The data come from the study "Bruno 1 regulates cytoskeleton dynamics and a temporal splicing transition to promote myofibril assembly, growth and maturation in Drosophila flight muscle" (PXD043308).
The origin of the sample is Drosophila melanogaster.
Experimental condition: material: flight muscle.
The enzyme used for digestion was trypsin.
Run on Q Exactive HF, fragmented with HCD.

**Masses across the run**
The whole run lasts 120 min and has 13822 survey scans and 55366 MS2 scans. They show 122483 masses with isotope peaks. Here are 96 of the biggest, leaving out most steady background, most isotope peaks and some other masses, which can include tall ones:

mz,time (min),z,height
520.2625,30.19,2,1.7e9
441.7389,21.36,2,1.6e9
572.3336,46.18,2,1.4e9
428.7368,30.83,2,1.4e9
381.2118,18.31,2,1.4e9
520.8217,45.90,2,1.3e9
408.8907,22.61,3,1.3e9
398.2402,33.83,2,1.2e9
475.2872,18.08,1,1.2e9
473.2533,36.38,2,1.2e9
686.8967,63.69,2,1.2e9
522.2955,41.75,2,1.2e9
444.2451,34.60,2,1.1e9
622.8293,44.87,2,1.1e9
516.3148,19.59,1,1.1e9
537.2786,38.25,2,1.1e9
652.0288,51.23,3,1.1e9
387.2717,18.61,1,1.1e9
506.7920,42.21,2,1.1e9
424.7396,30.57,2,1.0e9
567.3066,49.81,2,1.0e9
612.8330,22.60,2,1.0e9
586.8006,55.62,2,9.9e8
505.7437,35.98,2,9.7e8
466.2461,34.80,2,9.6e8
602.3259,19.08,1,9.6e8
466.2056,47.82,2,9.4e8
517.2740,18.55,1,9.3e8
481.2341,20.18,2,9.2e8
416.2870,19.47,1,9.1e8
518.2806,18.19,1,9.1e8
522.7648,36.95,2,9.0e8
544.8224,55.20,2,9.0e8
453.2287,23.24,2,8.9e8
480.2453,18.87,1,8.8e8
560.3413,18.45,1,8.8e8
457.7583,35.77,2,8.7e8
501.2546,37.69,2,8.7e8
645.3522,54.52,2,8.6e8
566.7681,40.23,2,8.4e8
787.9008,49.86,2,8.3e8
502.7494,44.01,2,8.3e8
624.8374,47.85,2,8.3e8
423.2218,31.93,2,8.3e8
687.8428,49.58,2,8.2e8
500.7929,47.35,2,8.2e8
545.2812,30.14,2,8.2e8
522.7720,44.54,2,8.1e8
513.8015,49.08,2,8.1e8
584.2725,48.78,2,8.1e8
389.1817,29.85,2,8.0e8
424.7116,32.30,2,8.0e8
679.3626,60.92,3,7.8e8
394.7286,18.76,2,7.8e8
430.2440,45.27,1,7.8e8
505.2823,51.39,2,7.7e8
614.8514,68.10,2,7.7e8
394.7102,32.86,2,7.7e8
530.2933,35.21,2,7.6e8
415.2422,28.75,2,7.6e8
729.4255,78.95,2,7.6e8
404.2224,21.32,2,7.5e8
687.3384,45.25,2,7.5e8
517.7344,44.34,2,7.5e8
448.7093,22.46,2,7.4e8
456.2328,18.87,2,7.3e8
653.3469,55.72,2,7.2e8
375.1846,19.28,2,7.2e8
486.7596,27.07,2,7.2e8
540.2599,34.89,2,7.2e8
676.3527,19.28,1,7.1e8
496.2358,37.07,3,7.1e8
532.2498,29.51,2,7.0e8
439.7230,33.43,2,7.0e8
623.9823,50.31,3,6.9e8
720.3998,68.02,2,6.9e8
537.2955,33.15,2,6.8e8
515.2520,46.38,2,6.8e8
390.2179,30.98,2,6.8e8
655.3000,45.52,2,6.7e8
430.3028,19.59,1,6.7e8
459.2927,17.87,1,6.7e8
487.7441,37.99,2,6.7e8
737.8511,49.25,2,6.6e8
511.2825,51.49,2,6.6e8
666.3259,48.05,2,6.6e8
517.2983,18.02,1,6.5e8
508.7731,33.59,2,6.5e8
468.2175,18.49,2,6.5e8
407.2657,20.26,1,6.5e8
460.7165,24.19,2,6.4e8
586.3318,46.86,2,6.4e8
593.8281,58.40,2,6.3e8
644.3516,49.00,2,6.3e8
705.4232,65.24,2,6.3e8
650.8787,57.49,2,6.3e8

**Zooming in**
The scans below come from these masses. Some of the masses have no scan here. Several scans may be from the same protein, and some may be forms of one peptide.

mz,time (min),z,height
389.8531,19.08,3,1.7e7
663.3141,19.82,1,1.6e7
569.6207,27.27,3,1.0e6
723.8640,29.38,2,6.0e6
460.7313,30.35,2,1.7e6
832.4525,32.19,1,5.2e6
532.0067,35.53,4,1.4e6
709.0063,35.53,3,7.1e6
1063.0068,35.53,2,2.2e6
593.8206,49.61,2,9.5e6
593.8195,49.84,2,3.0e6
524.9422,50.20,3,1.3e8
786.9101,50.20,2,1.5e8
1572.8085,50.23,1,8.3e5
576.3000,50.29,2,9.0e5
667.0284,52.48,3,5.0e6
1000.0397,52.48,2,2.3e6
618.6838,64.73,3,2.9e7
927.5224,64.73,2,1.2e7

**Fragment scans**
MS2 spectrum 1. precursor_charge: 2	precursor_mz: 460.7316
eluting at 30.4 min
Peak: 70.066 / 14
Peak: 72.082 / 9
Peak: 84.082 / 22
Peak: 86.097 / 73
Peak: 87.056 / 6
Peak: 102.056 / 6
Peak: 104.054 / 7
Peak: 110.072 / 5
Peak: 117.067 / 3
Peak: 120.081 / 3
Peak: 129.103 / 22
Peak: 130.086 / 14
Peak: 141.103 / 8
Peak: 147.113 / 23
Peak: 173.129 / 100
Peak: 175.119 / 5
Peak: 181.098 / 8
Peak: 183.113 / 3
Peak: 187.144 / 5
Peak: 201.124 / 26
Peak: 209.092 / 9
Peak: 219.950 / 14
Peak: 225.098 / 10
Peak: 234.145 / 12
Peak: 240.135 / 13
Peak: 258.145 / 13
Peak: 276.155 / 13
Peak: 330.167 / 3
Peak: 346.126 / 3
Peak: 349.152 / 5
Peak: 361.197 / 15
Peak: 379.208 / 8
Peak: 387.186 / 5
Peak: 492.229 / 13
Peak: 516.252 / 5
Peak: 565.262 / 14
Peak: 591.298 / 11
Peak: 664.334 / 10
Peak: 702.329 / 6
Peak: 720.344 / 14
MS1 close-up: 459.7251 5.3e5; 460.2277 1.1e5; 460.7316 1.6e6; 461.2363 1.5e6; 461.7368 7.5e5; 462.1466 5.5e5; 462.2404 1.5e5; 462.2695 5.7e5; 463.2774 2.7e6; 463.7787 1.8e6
Peak assignments: 147.113 [y1] | 276.155 [y2] | 492.229 [y4] | 591.298 [y5] | 720.344 [y6] | 201.124 [b2] | 330.167 [b3] | 129.103 [y1-H2O] | 130.086 [y1-NH3] | 258.145 [y2-H2O] | 387.186 [y3-H2O] | 702.329 [y6-H2O] | 183.113 [b2-H2O] | 173.129 [a2] | 346.126 [internal SEE] | 72.082 [immonium V] | 84.082 [immonium K-NH3] | 86.097 [immonium L/I] | 102.056 [immonium E]
Putative peptide: SLEVSEEK, 0.99
From: Tropomyosin-1, isoforms 33/34 (Tm1, P49455) (or a close relative)

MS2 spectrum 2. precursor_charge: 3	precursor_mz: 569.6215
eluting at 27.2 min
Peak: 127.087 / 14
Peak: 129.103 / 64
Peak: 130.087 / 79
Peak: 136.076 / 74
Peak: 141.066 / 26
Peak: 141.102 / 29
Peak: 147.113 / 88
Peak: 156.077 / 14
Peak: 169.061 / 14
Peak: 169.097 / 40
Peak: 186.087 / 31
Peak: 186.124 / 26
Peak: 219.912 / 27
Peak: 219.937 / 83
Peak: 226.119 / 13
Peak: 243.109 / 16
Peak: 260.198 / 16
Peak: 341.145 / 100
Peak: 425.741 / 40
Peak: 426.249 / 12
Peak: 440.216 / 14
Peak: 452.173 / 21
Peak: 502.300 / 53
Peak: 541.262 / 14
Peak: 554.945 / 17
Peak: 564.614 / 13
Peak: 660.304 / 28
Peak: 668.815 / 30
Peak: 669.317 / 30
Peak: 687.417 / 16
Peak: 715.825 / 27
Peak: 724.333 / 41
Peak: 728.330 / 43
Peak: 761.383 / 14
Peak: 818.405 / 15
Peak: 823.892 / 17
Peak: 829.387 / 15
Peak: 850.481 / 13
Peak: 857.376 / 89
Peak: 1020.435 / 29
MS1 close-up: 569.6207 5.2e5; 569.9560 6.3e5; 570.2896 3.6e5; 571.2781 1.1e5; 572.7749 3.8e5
Peak assignments: 147.113 [y1] | 260.198 [y2] | 502.300 [y4] | 687.417 [y5] | 850.481 [y6] | 425.741 [y6++] | 761.383 [y11++] | 818.405 [y12++] | 186.087 [b2] | 728.330 [b6] | 857.376 [b7] | 1020.435 [b8] | 660.304 [b10++] | 724.333 [b11++] | 129.103 [y1-H2O] | 130.087 [y1-NH3] | 169.061 [b2-NH3] | 715.825 [b11-NH3++] | 829.387 [a7] | 243.109 [internal NQ] | 136.076 [immonium Y]
Putative peptide: ANQREEEYK[Carbamidomethyl]NQIK, 0.90
From: Tropomyosin-1, isoforms 33/34 (Tm1, P49455)

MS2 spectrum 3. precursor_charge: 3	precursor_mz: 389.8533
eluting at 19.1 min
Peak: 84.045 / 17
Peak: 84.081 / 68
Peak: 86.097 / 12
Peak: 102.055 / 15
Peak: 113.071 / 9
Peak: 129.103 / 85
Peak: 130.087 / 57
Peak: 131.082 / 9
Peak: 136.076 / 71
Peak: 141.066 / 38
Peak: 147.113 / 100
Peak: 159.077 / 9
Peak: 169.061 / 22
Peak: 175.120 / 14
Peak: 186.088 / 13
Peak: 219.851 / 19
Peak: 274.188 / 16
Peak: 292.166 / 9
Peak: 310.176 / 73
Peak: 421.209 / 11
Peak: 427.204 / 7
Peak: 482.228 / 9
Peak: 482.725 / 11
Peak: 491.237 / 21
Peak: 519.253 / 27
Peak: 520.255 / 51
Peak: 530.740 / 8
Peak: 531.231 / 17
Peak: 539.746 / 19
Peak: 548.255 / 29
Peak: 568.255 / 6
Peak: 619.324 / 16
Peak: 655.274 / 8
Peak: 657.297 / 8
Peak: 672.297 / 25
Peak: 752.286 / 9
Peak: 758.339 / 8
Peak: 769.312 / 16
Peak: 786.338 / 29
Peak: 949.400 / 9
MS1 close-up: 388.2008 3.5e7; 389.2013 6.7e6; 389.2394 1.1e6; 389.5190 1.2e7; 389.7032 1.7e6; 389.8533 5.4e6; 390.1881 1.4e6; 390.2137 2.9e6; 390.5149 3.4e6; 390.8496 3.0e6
Peak assignments: 147.113 [y1] | 310.176 [y2] | 568.255 [y4] | 427.204 [y6++] | 491.237 [y7++] | 548.255 [y8++] | 186.088 [b2] | 129.103 [y1-H2O] | 130.087 [y1-NH3] | 292.166 [y2-H2O] | 421.209 [y3-H2O] | 482.228 [y7-H2O++] | 482.725 [y7-NH3++] | 539.746 [y8-NH3++] | 169.061 [b2-NH3] | 84.045 [immonium E-H2O] | 84.081 [immonium K-NH3] | 102.055 [immonium E] | 136.076 [immonium Y]
Putative peptide: ANQREEEYK selected as M+1, 0.99
From: Tropomyosin-1, isoforms 33/34 (Tm1, P49455)

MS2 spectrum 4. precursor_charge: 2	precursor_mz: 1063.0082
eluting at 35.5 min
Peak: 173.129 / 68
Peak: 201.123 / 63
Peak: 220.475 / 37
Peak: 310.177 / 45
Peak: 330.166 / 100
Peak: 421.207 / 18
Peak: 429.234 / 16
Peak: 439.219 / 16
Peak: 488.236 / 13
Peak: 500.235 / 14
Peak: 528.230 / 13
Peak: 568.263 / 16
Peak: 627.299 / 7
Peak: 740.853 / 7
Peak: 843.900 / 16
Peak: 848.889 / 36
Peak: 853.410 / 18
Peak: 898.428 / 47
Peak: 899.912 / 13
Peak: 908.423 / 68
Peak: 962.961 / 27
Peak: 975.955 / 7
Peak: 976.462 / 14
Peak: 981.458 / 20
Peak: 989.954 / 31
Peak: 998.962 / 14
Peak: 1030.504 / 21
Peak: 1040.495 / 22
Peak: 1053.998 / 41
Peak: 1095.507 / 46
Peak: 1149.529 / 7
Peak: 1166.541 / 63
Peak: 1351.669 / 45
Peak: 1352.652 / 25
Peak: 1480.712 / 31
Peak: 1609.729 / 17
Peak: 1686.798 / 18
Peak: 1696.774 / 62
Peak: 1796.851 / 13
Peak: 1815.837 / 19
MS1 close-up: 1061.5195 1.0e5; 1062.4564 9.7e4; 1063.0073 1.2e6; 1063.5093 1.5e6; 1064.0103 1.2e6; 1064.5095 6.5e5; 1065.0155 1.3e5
Against scan 1, this peptide measures about 1204.55 Da heavier. Recurring here: scan 1's b2 and b3. Shifted by that mass: scan 1's y1 to 1351.669 (y10 here), y2 to 1480.712 (y11 here), y4 to 1696.774 (y13 here).
Peak assignments: 310.177 [y2] | 439.219 [y3] | 568.263 [y4] | 853.410 [y6] | 981.458 [y7] | 1095.507 [y8] | 1166.541 [y9] | 1351.669 [y10] | 1480.712 [y11] | 740.853 [y11++] | 1609.729 [y12] | 1696.774 [y13] | 848.889 [y13++] | 898.428 [y14++] | 962.961 [y15++] | 201.123 [b2] | 330.166 [b3] | 429.234 [b4] | 1030.504 [b9] | 1686.798 [b14] | 843.900 [b14++] | 1815.837 [b15] | 908.423 [b15++] | 989.954 [b16++] | 421.207 [y3-H2O] | 1149.529 [y9-NH3] | 627.299 [b6-H2O] | 899.912 [b15-NH3++] | 173.129 [a2] | 1053.998 [p-H2O++]
Putative peptide: SLEVSEEK[Carbamidomethyl]ANQREEEYK, 0.90
From: Tropomyosin-1, isoforms 33/34 (Tm1, P49455)

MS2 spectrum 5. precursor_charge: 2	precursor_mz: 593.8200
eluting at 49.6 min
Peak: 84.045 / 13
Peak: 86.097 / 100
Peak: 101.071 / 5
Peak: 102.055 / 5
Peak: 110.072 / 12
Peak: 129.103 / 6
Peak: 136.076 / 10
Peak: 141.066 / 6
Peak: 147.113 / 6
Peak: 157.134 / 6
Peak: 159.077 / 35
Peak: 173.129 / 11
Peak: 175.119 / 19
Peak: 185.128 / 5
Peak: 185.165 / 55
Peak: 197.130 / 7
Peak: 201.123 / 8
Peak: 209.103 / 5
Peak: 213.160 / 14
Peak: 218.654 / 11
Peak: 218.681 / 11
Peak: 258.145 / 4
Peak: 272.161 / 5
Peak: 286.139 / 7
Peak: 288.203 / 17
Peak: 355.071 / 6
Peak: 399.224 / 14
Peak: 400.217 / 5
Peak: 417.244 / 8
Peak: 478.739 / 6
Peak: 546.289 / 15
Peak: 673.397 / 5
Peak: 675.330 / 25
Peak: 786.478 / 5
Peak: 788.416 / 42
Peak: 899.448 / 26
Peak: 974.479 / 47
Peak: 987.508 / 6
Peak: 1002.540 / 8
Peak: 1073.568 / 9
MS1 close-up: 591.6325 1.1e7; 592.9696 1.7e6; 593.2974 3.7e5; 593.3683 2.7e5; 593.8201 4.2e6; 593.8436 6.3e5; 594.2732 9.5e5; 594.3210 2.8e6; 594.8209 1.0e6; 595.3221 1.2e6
Peak assignments: 175.119 [y1] | 288.203 [y2] | 417.244 [y3] | 546.289 [y4] | 675.330 [y5] | 788.416 [y6] | 974.479 [y7] | 213.160 [b2] | 399.224 [b3] | 400.217 [y3-NH3] | 478.739 [y7-H2O++] | 185.165 [a2] | 258.145 [internal VE[Carbamidomethyl]-CO] | 286.139 [internal VE[Carbamidomethyl]] | 84.045 [immonium E-H2O] | 86.097 [immonium L/I] | 102.055 [immonium E]
Putative peptide: IVE[Carbamidomethyl]LEEELR, 0.75
From: Tropomyosin-1, isoforms 33/34 (Tm1, P49455), if the peptide is right

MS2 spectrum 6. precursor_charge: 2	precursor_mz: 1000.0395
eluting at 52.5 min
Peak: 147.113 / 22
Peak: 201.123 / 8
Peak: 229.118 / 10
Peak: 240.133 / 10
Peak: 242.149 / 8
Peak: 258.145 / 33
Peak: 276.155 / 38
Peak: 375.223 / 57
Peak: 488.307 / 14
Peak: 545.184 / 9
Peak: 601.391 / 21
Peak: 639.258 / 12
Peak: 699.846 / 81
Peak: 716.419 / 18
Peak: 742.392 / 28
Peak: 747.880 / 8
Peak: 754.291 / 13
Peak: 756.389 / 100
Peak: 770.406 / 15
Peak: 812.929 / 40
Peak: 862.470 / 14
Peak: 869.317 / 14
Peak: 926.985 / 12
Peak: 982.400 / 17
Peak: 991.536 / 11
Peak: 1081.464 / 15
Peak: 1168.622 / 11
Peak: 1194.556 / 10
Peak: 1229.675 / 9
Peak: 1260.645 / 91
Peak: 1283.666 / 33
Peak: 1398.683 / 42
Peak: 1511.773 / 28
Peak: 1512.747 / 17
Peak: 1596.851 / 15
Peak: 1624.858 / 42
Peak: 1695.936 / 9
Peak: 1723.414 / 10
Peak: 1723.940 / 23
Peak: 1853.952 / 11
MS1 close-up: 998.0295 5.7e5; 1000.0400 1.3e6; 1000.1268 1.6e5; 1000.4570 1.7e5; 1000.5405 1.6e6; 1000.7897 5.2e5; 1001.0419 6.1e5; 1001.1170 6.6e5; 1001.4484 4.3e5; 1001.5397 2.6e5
Peak assignments: 147.113 [y1] | 276.155 [y2] | 375.223 [y3] | 488.307 [y4] | 601.391 [y5] | 716.419 [y6] | 1229.675 [y10] | 242.149 [b2] | 770.406 [b6] | 1168.622 [b9] | 1283.666 [b10] | 1398.683 [b11] | 699.846 [b11++] | 1511.773 [b12] | 756.389 [b12++] | 1624.858 [b13] | 812.929 [b13++] | 1723.940 [b14] | 862.470 [b14++] | 926.985 [b15++] | 258.145 [y2-H2O] | 747.880 [b12-NH3++] | 1596.851 [a13] | 1695.936 [a14] | 991.536 [p-NH3++] | 201.123 [internal EV-CO] | 229.118 [internal EV]
Putative peptide: LQK[Carbamidomethyl]EVDRLEDDLIVEK, 0.60; else LQKE[Carbamidomethyl]VDRLEDDLIVEK, 0.10
The doubt is over which residue is modified.
From: Tropomyosin-1, isoforms 33/34 (Tm1, P49455), if the peptide is right

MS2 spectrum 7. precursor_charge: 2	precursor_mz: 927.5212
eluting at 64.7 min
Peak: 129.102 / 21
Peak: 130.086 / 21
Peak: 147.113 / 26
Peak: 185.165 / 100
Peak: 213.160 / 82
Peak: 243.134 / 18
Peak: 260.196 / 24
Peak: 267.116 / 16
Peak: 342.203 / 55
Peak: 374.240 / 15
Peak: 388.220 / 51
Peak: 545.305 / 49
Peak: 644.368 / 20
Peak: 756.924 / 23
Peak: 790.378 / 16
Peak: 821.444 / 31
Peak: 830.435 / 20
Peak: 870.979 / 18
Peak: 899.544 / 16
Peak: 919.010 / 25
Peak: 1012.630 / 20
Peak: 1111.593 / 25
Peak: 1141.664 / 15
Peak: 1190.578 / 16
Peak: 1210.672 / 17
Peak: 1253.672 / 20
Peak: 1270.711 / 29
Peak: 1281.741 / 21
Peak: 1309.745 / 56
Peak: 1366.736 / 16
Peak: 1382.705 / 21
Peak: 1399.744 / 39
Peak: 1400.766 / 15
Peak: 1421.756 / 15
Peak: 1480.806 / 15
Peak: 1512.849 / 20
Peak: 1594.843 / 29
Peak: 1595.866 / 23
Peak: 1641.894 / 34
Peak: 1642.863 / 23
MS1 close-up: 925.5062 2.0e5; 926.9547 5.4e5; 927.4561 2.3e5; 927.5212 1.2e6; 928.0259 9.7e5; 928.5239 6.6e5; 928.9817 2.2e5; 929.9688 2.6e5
Peak assignments: 147.113 [y1] | 260.196 [y2] | 374.240 [y3] | 545.305 [y5] | 644.368 [y6] | 899.544 [y8] | 1012.630 [y9] | 1141.664 [y10] | 1270.711 [y11] | 1399.744 [y12] | 1512.849 [y13] | 756.924 [y13++] | 1641.894 [y14] | 821.444 [y14++] | 870.979 [y15++] | 213.160 [b2] | 342.203 [b3] | 1111.593 [b9] | 1210.672 [b10] | 1309.745 [b11] | 1480.806 [b13] | 1594.843 [b14] | 129.102 [y1-H2O] | 130.086 [y1-NH3] | 1253.672 [y11-NH3] | 185.165 [a2] | 1281.741 [a11] | 919.010 [p-NH3++] | 243.134 [internal EL]
Putative peptide: IVELEEELRVVGNNLK, 0.99
From: Tropomyosin-1, isoforms 33/34 (Tm1, P49455)

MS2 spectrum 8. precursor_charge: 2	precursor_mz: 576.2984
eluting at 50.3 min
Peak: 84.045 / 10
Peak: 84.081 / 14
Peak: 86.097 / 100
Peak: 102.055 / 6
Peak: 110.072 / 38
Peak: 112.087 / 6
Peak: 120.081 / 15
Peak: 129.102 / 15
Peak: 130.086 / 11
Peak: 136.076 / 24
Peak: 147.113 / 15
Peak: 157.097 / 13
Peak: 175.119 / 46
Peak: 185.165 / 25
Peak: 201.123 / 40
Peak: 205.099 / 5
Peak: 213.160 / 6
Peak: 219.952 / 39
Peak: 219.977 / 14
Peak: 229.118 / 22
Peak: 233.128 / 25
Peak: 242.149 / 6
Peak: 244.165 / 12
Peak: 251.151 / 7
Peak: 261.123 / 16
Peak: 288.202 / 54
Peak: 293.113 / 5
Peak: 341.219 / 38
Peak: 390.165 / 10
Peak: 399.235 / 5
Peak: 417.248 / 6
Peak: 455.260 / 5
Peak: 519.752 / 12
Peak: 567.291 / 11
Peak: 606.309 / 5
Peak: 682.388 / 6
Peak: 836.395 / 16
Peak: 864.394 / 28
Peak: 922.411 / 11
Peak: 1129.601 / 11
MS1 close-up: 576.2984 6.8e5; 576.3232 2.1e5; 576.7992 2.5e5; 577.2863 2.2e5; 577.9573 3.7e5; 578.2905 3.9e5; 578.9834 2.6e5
Peak assignments: 175.119 [y1] | 288.202 [y2] | 417.248 [y3] | 519.752 [y8++] | 213.160 [b2] | 606.309 [b5] | 864.394 [b7] | 399.235 [y3-H2O] | 922.411 [y7-NH3] | 185.165 [a2] | 836.395 [a7] | 567.291 [p-H2O++] | 84.045 [immonium E-H2O] | 86.097 [immonium L/I] | 102.055 [immonium E] | 112.087 [immonium R-NH3]
Putative peptide: IVELEEELR and a sodium ion in place of a proton (+21.982 Da), position not fixed by the fragments, 0.90
From: Tropomyosin-1, isoforms 33/34 (Tm1, P49455)

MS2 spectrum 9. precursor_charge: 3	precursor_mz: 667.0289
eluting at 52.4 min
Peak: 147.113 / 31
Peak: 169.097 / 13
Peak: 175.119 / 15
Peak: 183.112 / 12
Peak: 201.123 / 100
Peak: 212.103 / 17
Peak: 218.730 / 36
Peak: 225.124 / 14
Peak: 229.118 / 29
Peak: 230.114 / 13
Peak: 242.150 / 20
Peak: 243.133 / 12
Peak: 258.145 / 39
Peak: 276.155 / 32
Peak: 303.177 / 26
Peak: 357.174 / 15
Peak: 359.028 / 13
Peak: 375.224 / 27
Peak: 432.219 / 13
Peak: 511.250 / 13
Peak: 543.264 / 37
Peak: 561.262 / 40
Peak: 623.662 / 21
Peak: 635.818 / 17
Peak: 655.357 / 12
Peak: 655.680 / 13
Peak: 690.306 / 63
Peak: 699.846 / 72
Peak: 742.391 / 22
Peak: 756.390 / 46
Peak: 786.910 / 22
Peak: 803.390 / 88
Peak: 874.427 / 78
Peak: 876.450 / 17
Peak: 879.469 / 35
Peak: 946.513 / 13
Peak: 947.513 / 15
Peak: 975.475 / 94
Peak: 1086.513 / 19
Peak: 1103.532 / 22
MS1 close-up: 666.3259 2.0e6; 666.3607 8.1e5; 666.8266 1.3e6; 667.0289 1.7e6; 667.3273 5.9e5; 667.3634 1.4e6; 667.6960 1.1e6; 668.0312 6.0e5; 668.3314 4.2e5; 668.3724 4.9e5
Peak assignments: 147.113 [y1] | 276.155 [y2] | 375.224 [y3] | 786.910 [y13++] | 879.469 [y14++] | 242.150 [b2] | 699.846 [b11++] | 756.390 [b12++] | 258.145 [y2-H2O] | 225.124 [b2-NH3]
Putative peptide: LQK[Carbamidomethyl]EVDRLEDDLIVEK, 0.40
From: Tropomyosin-1, isoforms 33/34 (Tm1, P49455), if the peptide is right

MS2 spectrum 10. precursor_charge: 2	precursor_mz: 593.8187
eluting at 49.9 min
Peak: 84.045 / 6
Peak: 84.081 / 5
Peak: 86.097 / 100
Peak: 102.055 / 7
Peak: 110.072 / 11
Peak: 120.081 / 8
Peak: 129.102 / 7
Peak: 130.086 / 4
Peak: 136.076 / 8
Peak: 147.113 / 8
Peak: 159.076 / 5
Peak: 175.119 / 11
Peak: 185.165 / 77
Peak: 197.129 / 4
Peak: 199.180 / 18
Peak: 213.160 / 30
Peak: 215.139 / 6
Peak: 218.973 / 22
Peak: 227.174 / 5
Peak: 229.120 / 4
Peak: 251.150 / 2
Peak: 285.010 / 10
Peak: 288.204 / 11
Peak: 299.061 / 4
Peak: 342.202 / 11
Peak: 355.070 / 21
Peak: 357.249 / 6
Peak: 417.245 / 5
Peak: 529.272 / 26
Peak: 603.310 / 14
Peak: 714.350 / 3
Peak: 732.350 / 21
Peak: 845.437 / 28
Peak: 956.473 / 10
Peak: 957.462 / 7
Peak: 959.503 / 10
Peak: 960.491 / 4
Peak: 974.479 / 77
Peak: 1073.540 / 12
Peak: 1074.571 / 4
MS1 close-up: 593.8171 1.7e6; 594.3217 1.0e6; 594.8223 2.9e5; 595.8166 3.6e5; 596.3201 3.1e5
Against scan 8, the neutral mass is about 35.04 Da heavier. Shared peaks include that scan's b2, y1, y2 and y3.
Peak assignments: 175.119 [y1] | 288.204 [y2] | 417.245 [y3] | 603.310 [y4] | 732.350 [y5] | 845.437 [y6] | 974.479 [y7] | 1073.540 [y8] | 213.160 [b2] | 342.202 [b3] | 956.473 [y7-H2O] | 185.165 [a2] | 229.120 [internal VE] | 84.045 [immonium E-H2O] | 86.097 [immonium L/I] | 102.055 [immonium E]
Putative peptide: IVELEE[Carbamidomethyl]ELR, 0.70
From: Tropomyosin-1, isoforms 33/34 (Tm1, P49455), if the peptide is right

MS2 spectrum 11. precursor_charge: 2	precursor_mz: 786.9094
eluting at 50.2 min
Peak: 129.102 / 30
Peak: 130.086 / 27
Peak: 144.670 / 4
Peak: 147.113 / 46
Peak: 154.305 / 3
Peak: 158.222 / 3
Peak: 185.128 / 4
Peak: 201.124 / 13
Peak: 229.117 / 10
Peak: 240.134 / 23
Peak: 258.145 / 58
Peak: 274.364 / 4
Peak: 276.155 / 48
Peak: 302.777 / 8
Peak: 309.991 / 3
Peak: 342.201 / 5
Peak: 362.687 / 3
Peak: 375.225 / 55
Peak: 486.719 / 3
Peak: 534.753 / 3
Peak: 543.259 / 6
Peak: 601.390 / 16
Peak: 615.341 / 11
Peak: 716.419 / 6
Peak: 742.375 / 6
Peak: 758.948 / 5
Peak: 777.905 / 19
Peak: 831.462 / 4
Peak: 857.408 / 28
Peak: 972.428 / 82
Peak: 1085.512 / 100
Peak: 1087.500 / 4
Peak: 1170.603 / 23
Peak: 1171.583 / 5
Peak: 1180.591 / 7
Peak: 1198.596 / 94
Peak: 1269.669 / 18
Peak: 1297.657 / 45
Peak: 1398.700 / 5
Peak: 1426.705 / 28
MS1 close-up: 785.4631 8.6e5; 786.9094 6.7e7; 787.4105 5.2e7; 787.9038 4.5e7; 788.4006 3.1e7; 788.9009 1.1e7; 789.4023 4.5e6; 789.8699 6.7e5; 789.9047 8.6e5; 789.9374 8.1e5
Peak assignments: 147.113 [y1] | 276.155 [y2] | 375.225 [y3] | 601.390 [y5] | 716.419 [y6] | 615.341 [y10++] | 229.117 [b2] | 742.375 [b6] | 857.408 [b7] | 972.428 [b8] | 486.719 [b8++] | 1085.512 [b9] | 543.259 [b9++] | 1198.596 [b10] | 1297.657 [b11] | 1426.705 [b12] | 129.102 [y1-H2O] | 130.086 [y1-NH3] | 258.145 [y2-H2O] | 362.687 [b6-H2O++] | 1180.591 [b10-H2O] | 201.124 [a2] | 1170.603 [a10] | 1269.669 [a11] | 777.905 [p-H2O++] | 342.201 [internal DLI]
Putative peptide: EVDRLEDDLIVEK, 0.99
From: Tropomyosin-1, isoforms 33/34 (Tm1, P49455)

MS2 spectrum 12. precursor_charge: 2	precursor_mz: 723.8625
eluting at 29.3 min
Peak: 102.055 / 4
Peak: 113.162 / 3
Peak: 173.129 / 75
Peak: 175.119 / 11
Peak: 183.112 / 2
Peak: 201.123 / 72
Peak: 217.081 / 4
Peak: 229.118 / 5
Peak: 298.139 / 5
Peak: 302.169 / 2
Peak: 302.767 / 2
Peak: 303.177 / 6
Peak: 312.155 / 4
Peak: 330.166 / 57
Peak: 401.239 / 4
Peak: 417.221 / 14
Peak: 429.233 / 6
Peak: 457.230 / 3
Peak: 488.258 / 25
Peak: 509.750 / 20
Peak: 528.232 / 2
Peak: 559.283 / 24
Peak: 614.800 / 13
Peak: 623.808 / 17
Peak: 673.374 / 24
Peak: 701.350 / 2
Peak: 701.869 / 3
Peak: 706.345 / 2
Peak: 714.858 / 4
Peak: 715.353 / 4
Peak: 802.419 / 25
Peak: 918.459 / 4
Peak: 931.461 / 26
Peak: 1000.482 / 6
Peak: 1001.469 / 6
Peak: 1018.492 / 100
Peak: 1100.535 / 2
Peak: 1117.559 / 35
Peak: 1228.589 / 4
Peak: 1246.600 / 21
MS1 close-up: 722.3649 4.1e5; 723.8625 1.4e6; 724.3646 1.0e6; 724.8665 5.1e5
Against scan 1, this peptide measures about 526.26 Da heavier. The peaks in common include scan 1's b2 and b3. Shifted by that mass: that scan's y1 to 673.374 (y5 here), y2 to 802.419 (y6 here), y4 to 1018.492 (y8 here), y5 to 1117.559 (y9 here), y6 to 1246.600 (y10 here).
Peak assignments: 175.119 [y1] | 303.177 [y2] | 417.221 [y3] | 488.258 [y4] | 673.374 [y5] | 802.419 [y6] | 931.461 [y7] | 1018.492 [y8] | 509.750 [y8++] | 1117.559 [y9] | 559.283 [y9++] | 1246.600 [y10] | 623.808 [y10++] | 201.123 [b2] | 330.166 [b3] | 429.233 [b4] | 457.230 [y7-H2O++] | 1000.482 [y8-H2O] | 1001.469 [y8-NH3] | 1100.535 [y9-NH3] | 1228.589 [y10-H2O] | 614.800 [y10-H2O++] | 183.112 [b2-H2O] | 312.155 [b3-H2O] | 173.129 [a2] | 302.169 [a3] | 401.239 [a4] | 714.858 [p-H2O++] | 715.353 [p-NH3++] | 217.081 [internal SE] | 229.118 [internal EV] | 102.055 [immonium E]
Putative peptide: SLEVSEEK[Carbamidomethyl]ANQR, 0.75
From: Tropomyosin-1, isoforms 33/34 (Tm1, P49455) (or a close relative), if the peptide is right

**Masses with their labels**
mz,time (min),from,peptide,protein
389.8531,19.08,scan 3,ANQREEEYK selected as M+1,Tm1
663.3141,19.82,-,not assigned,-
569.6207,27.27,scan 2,ANQREEEYK[Carbamidomethyl]NQIK,Tm1
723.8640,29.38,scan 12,SLEVSEEK[Carbamidomethyl]ANQR (uncertain),"Tm1 (or a close relative), if the peptide is right"
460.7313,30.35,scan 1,SLEVSEEK,Tm1 (or a close relative)
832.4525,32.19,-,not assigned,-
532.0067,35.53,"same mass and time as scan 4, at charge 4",SLEVSEEK[Carbamidomethyl]ANQREEEYK,Tm1
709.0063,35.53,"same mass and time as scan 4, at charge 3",SLEVSEEK[Carbamidomethyl]ANQREEEYK,Tm1
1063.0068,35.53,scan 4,SLEVSEEK[Carbamidomethyl]ANQREEEYK,Tm1
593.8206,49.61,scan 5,IVE[Carbamidomethyl]LEEELR (uncertain),"Tm1, if the peptide is right"
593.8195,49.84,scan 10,IVELEE[Carbamidomethyl]ELR (uncertain),"Tm1, if the peptide is right"
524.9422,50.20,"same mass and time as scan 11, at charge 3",EVDRLEDDLIVEK,Tm1
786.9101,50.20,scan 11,EVDRLEDDLIVEK,Tm1
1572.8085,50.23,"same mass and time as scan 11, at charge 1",EVDRLEDDLIVEK,Tm1
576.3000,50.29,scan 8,IVELEEELR with a sodium ion in place of a proton (+21.982 Da); the site is not settled,Tm1
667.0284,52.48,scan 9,LQK[Carbamidomethyl]EVDRLEDDLIVEK (only a guess),"Tm1, if the peptide is right"
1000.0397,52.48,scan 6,LQK[Carbamidomethyl]EVDRLEDDLIVEK (uncertain),"Tm1, if the peptide is right"
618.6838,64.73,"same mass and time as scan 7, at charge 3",IVELEEELRVVGNNLK,Tm1
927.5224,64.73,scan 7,IVELEEELRVVGNNLK,Tm1

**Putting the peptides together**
- Scans 1, 2, 3, 4, 7, 8 and 11: 7 peptides of Tropomyosin-1, isoforms 33/34 (Tm1, P49455). These scans cover residues 190-226 and 252-264 of its 518 residues. 1 of the peptides could also come from a close relative. Scans 5, 6, 9, 10 and 12 may belong here too.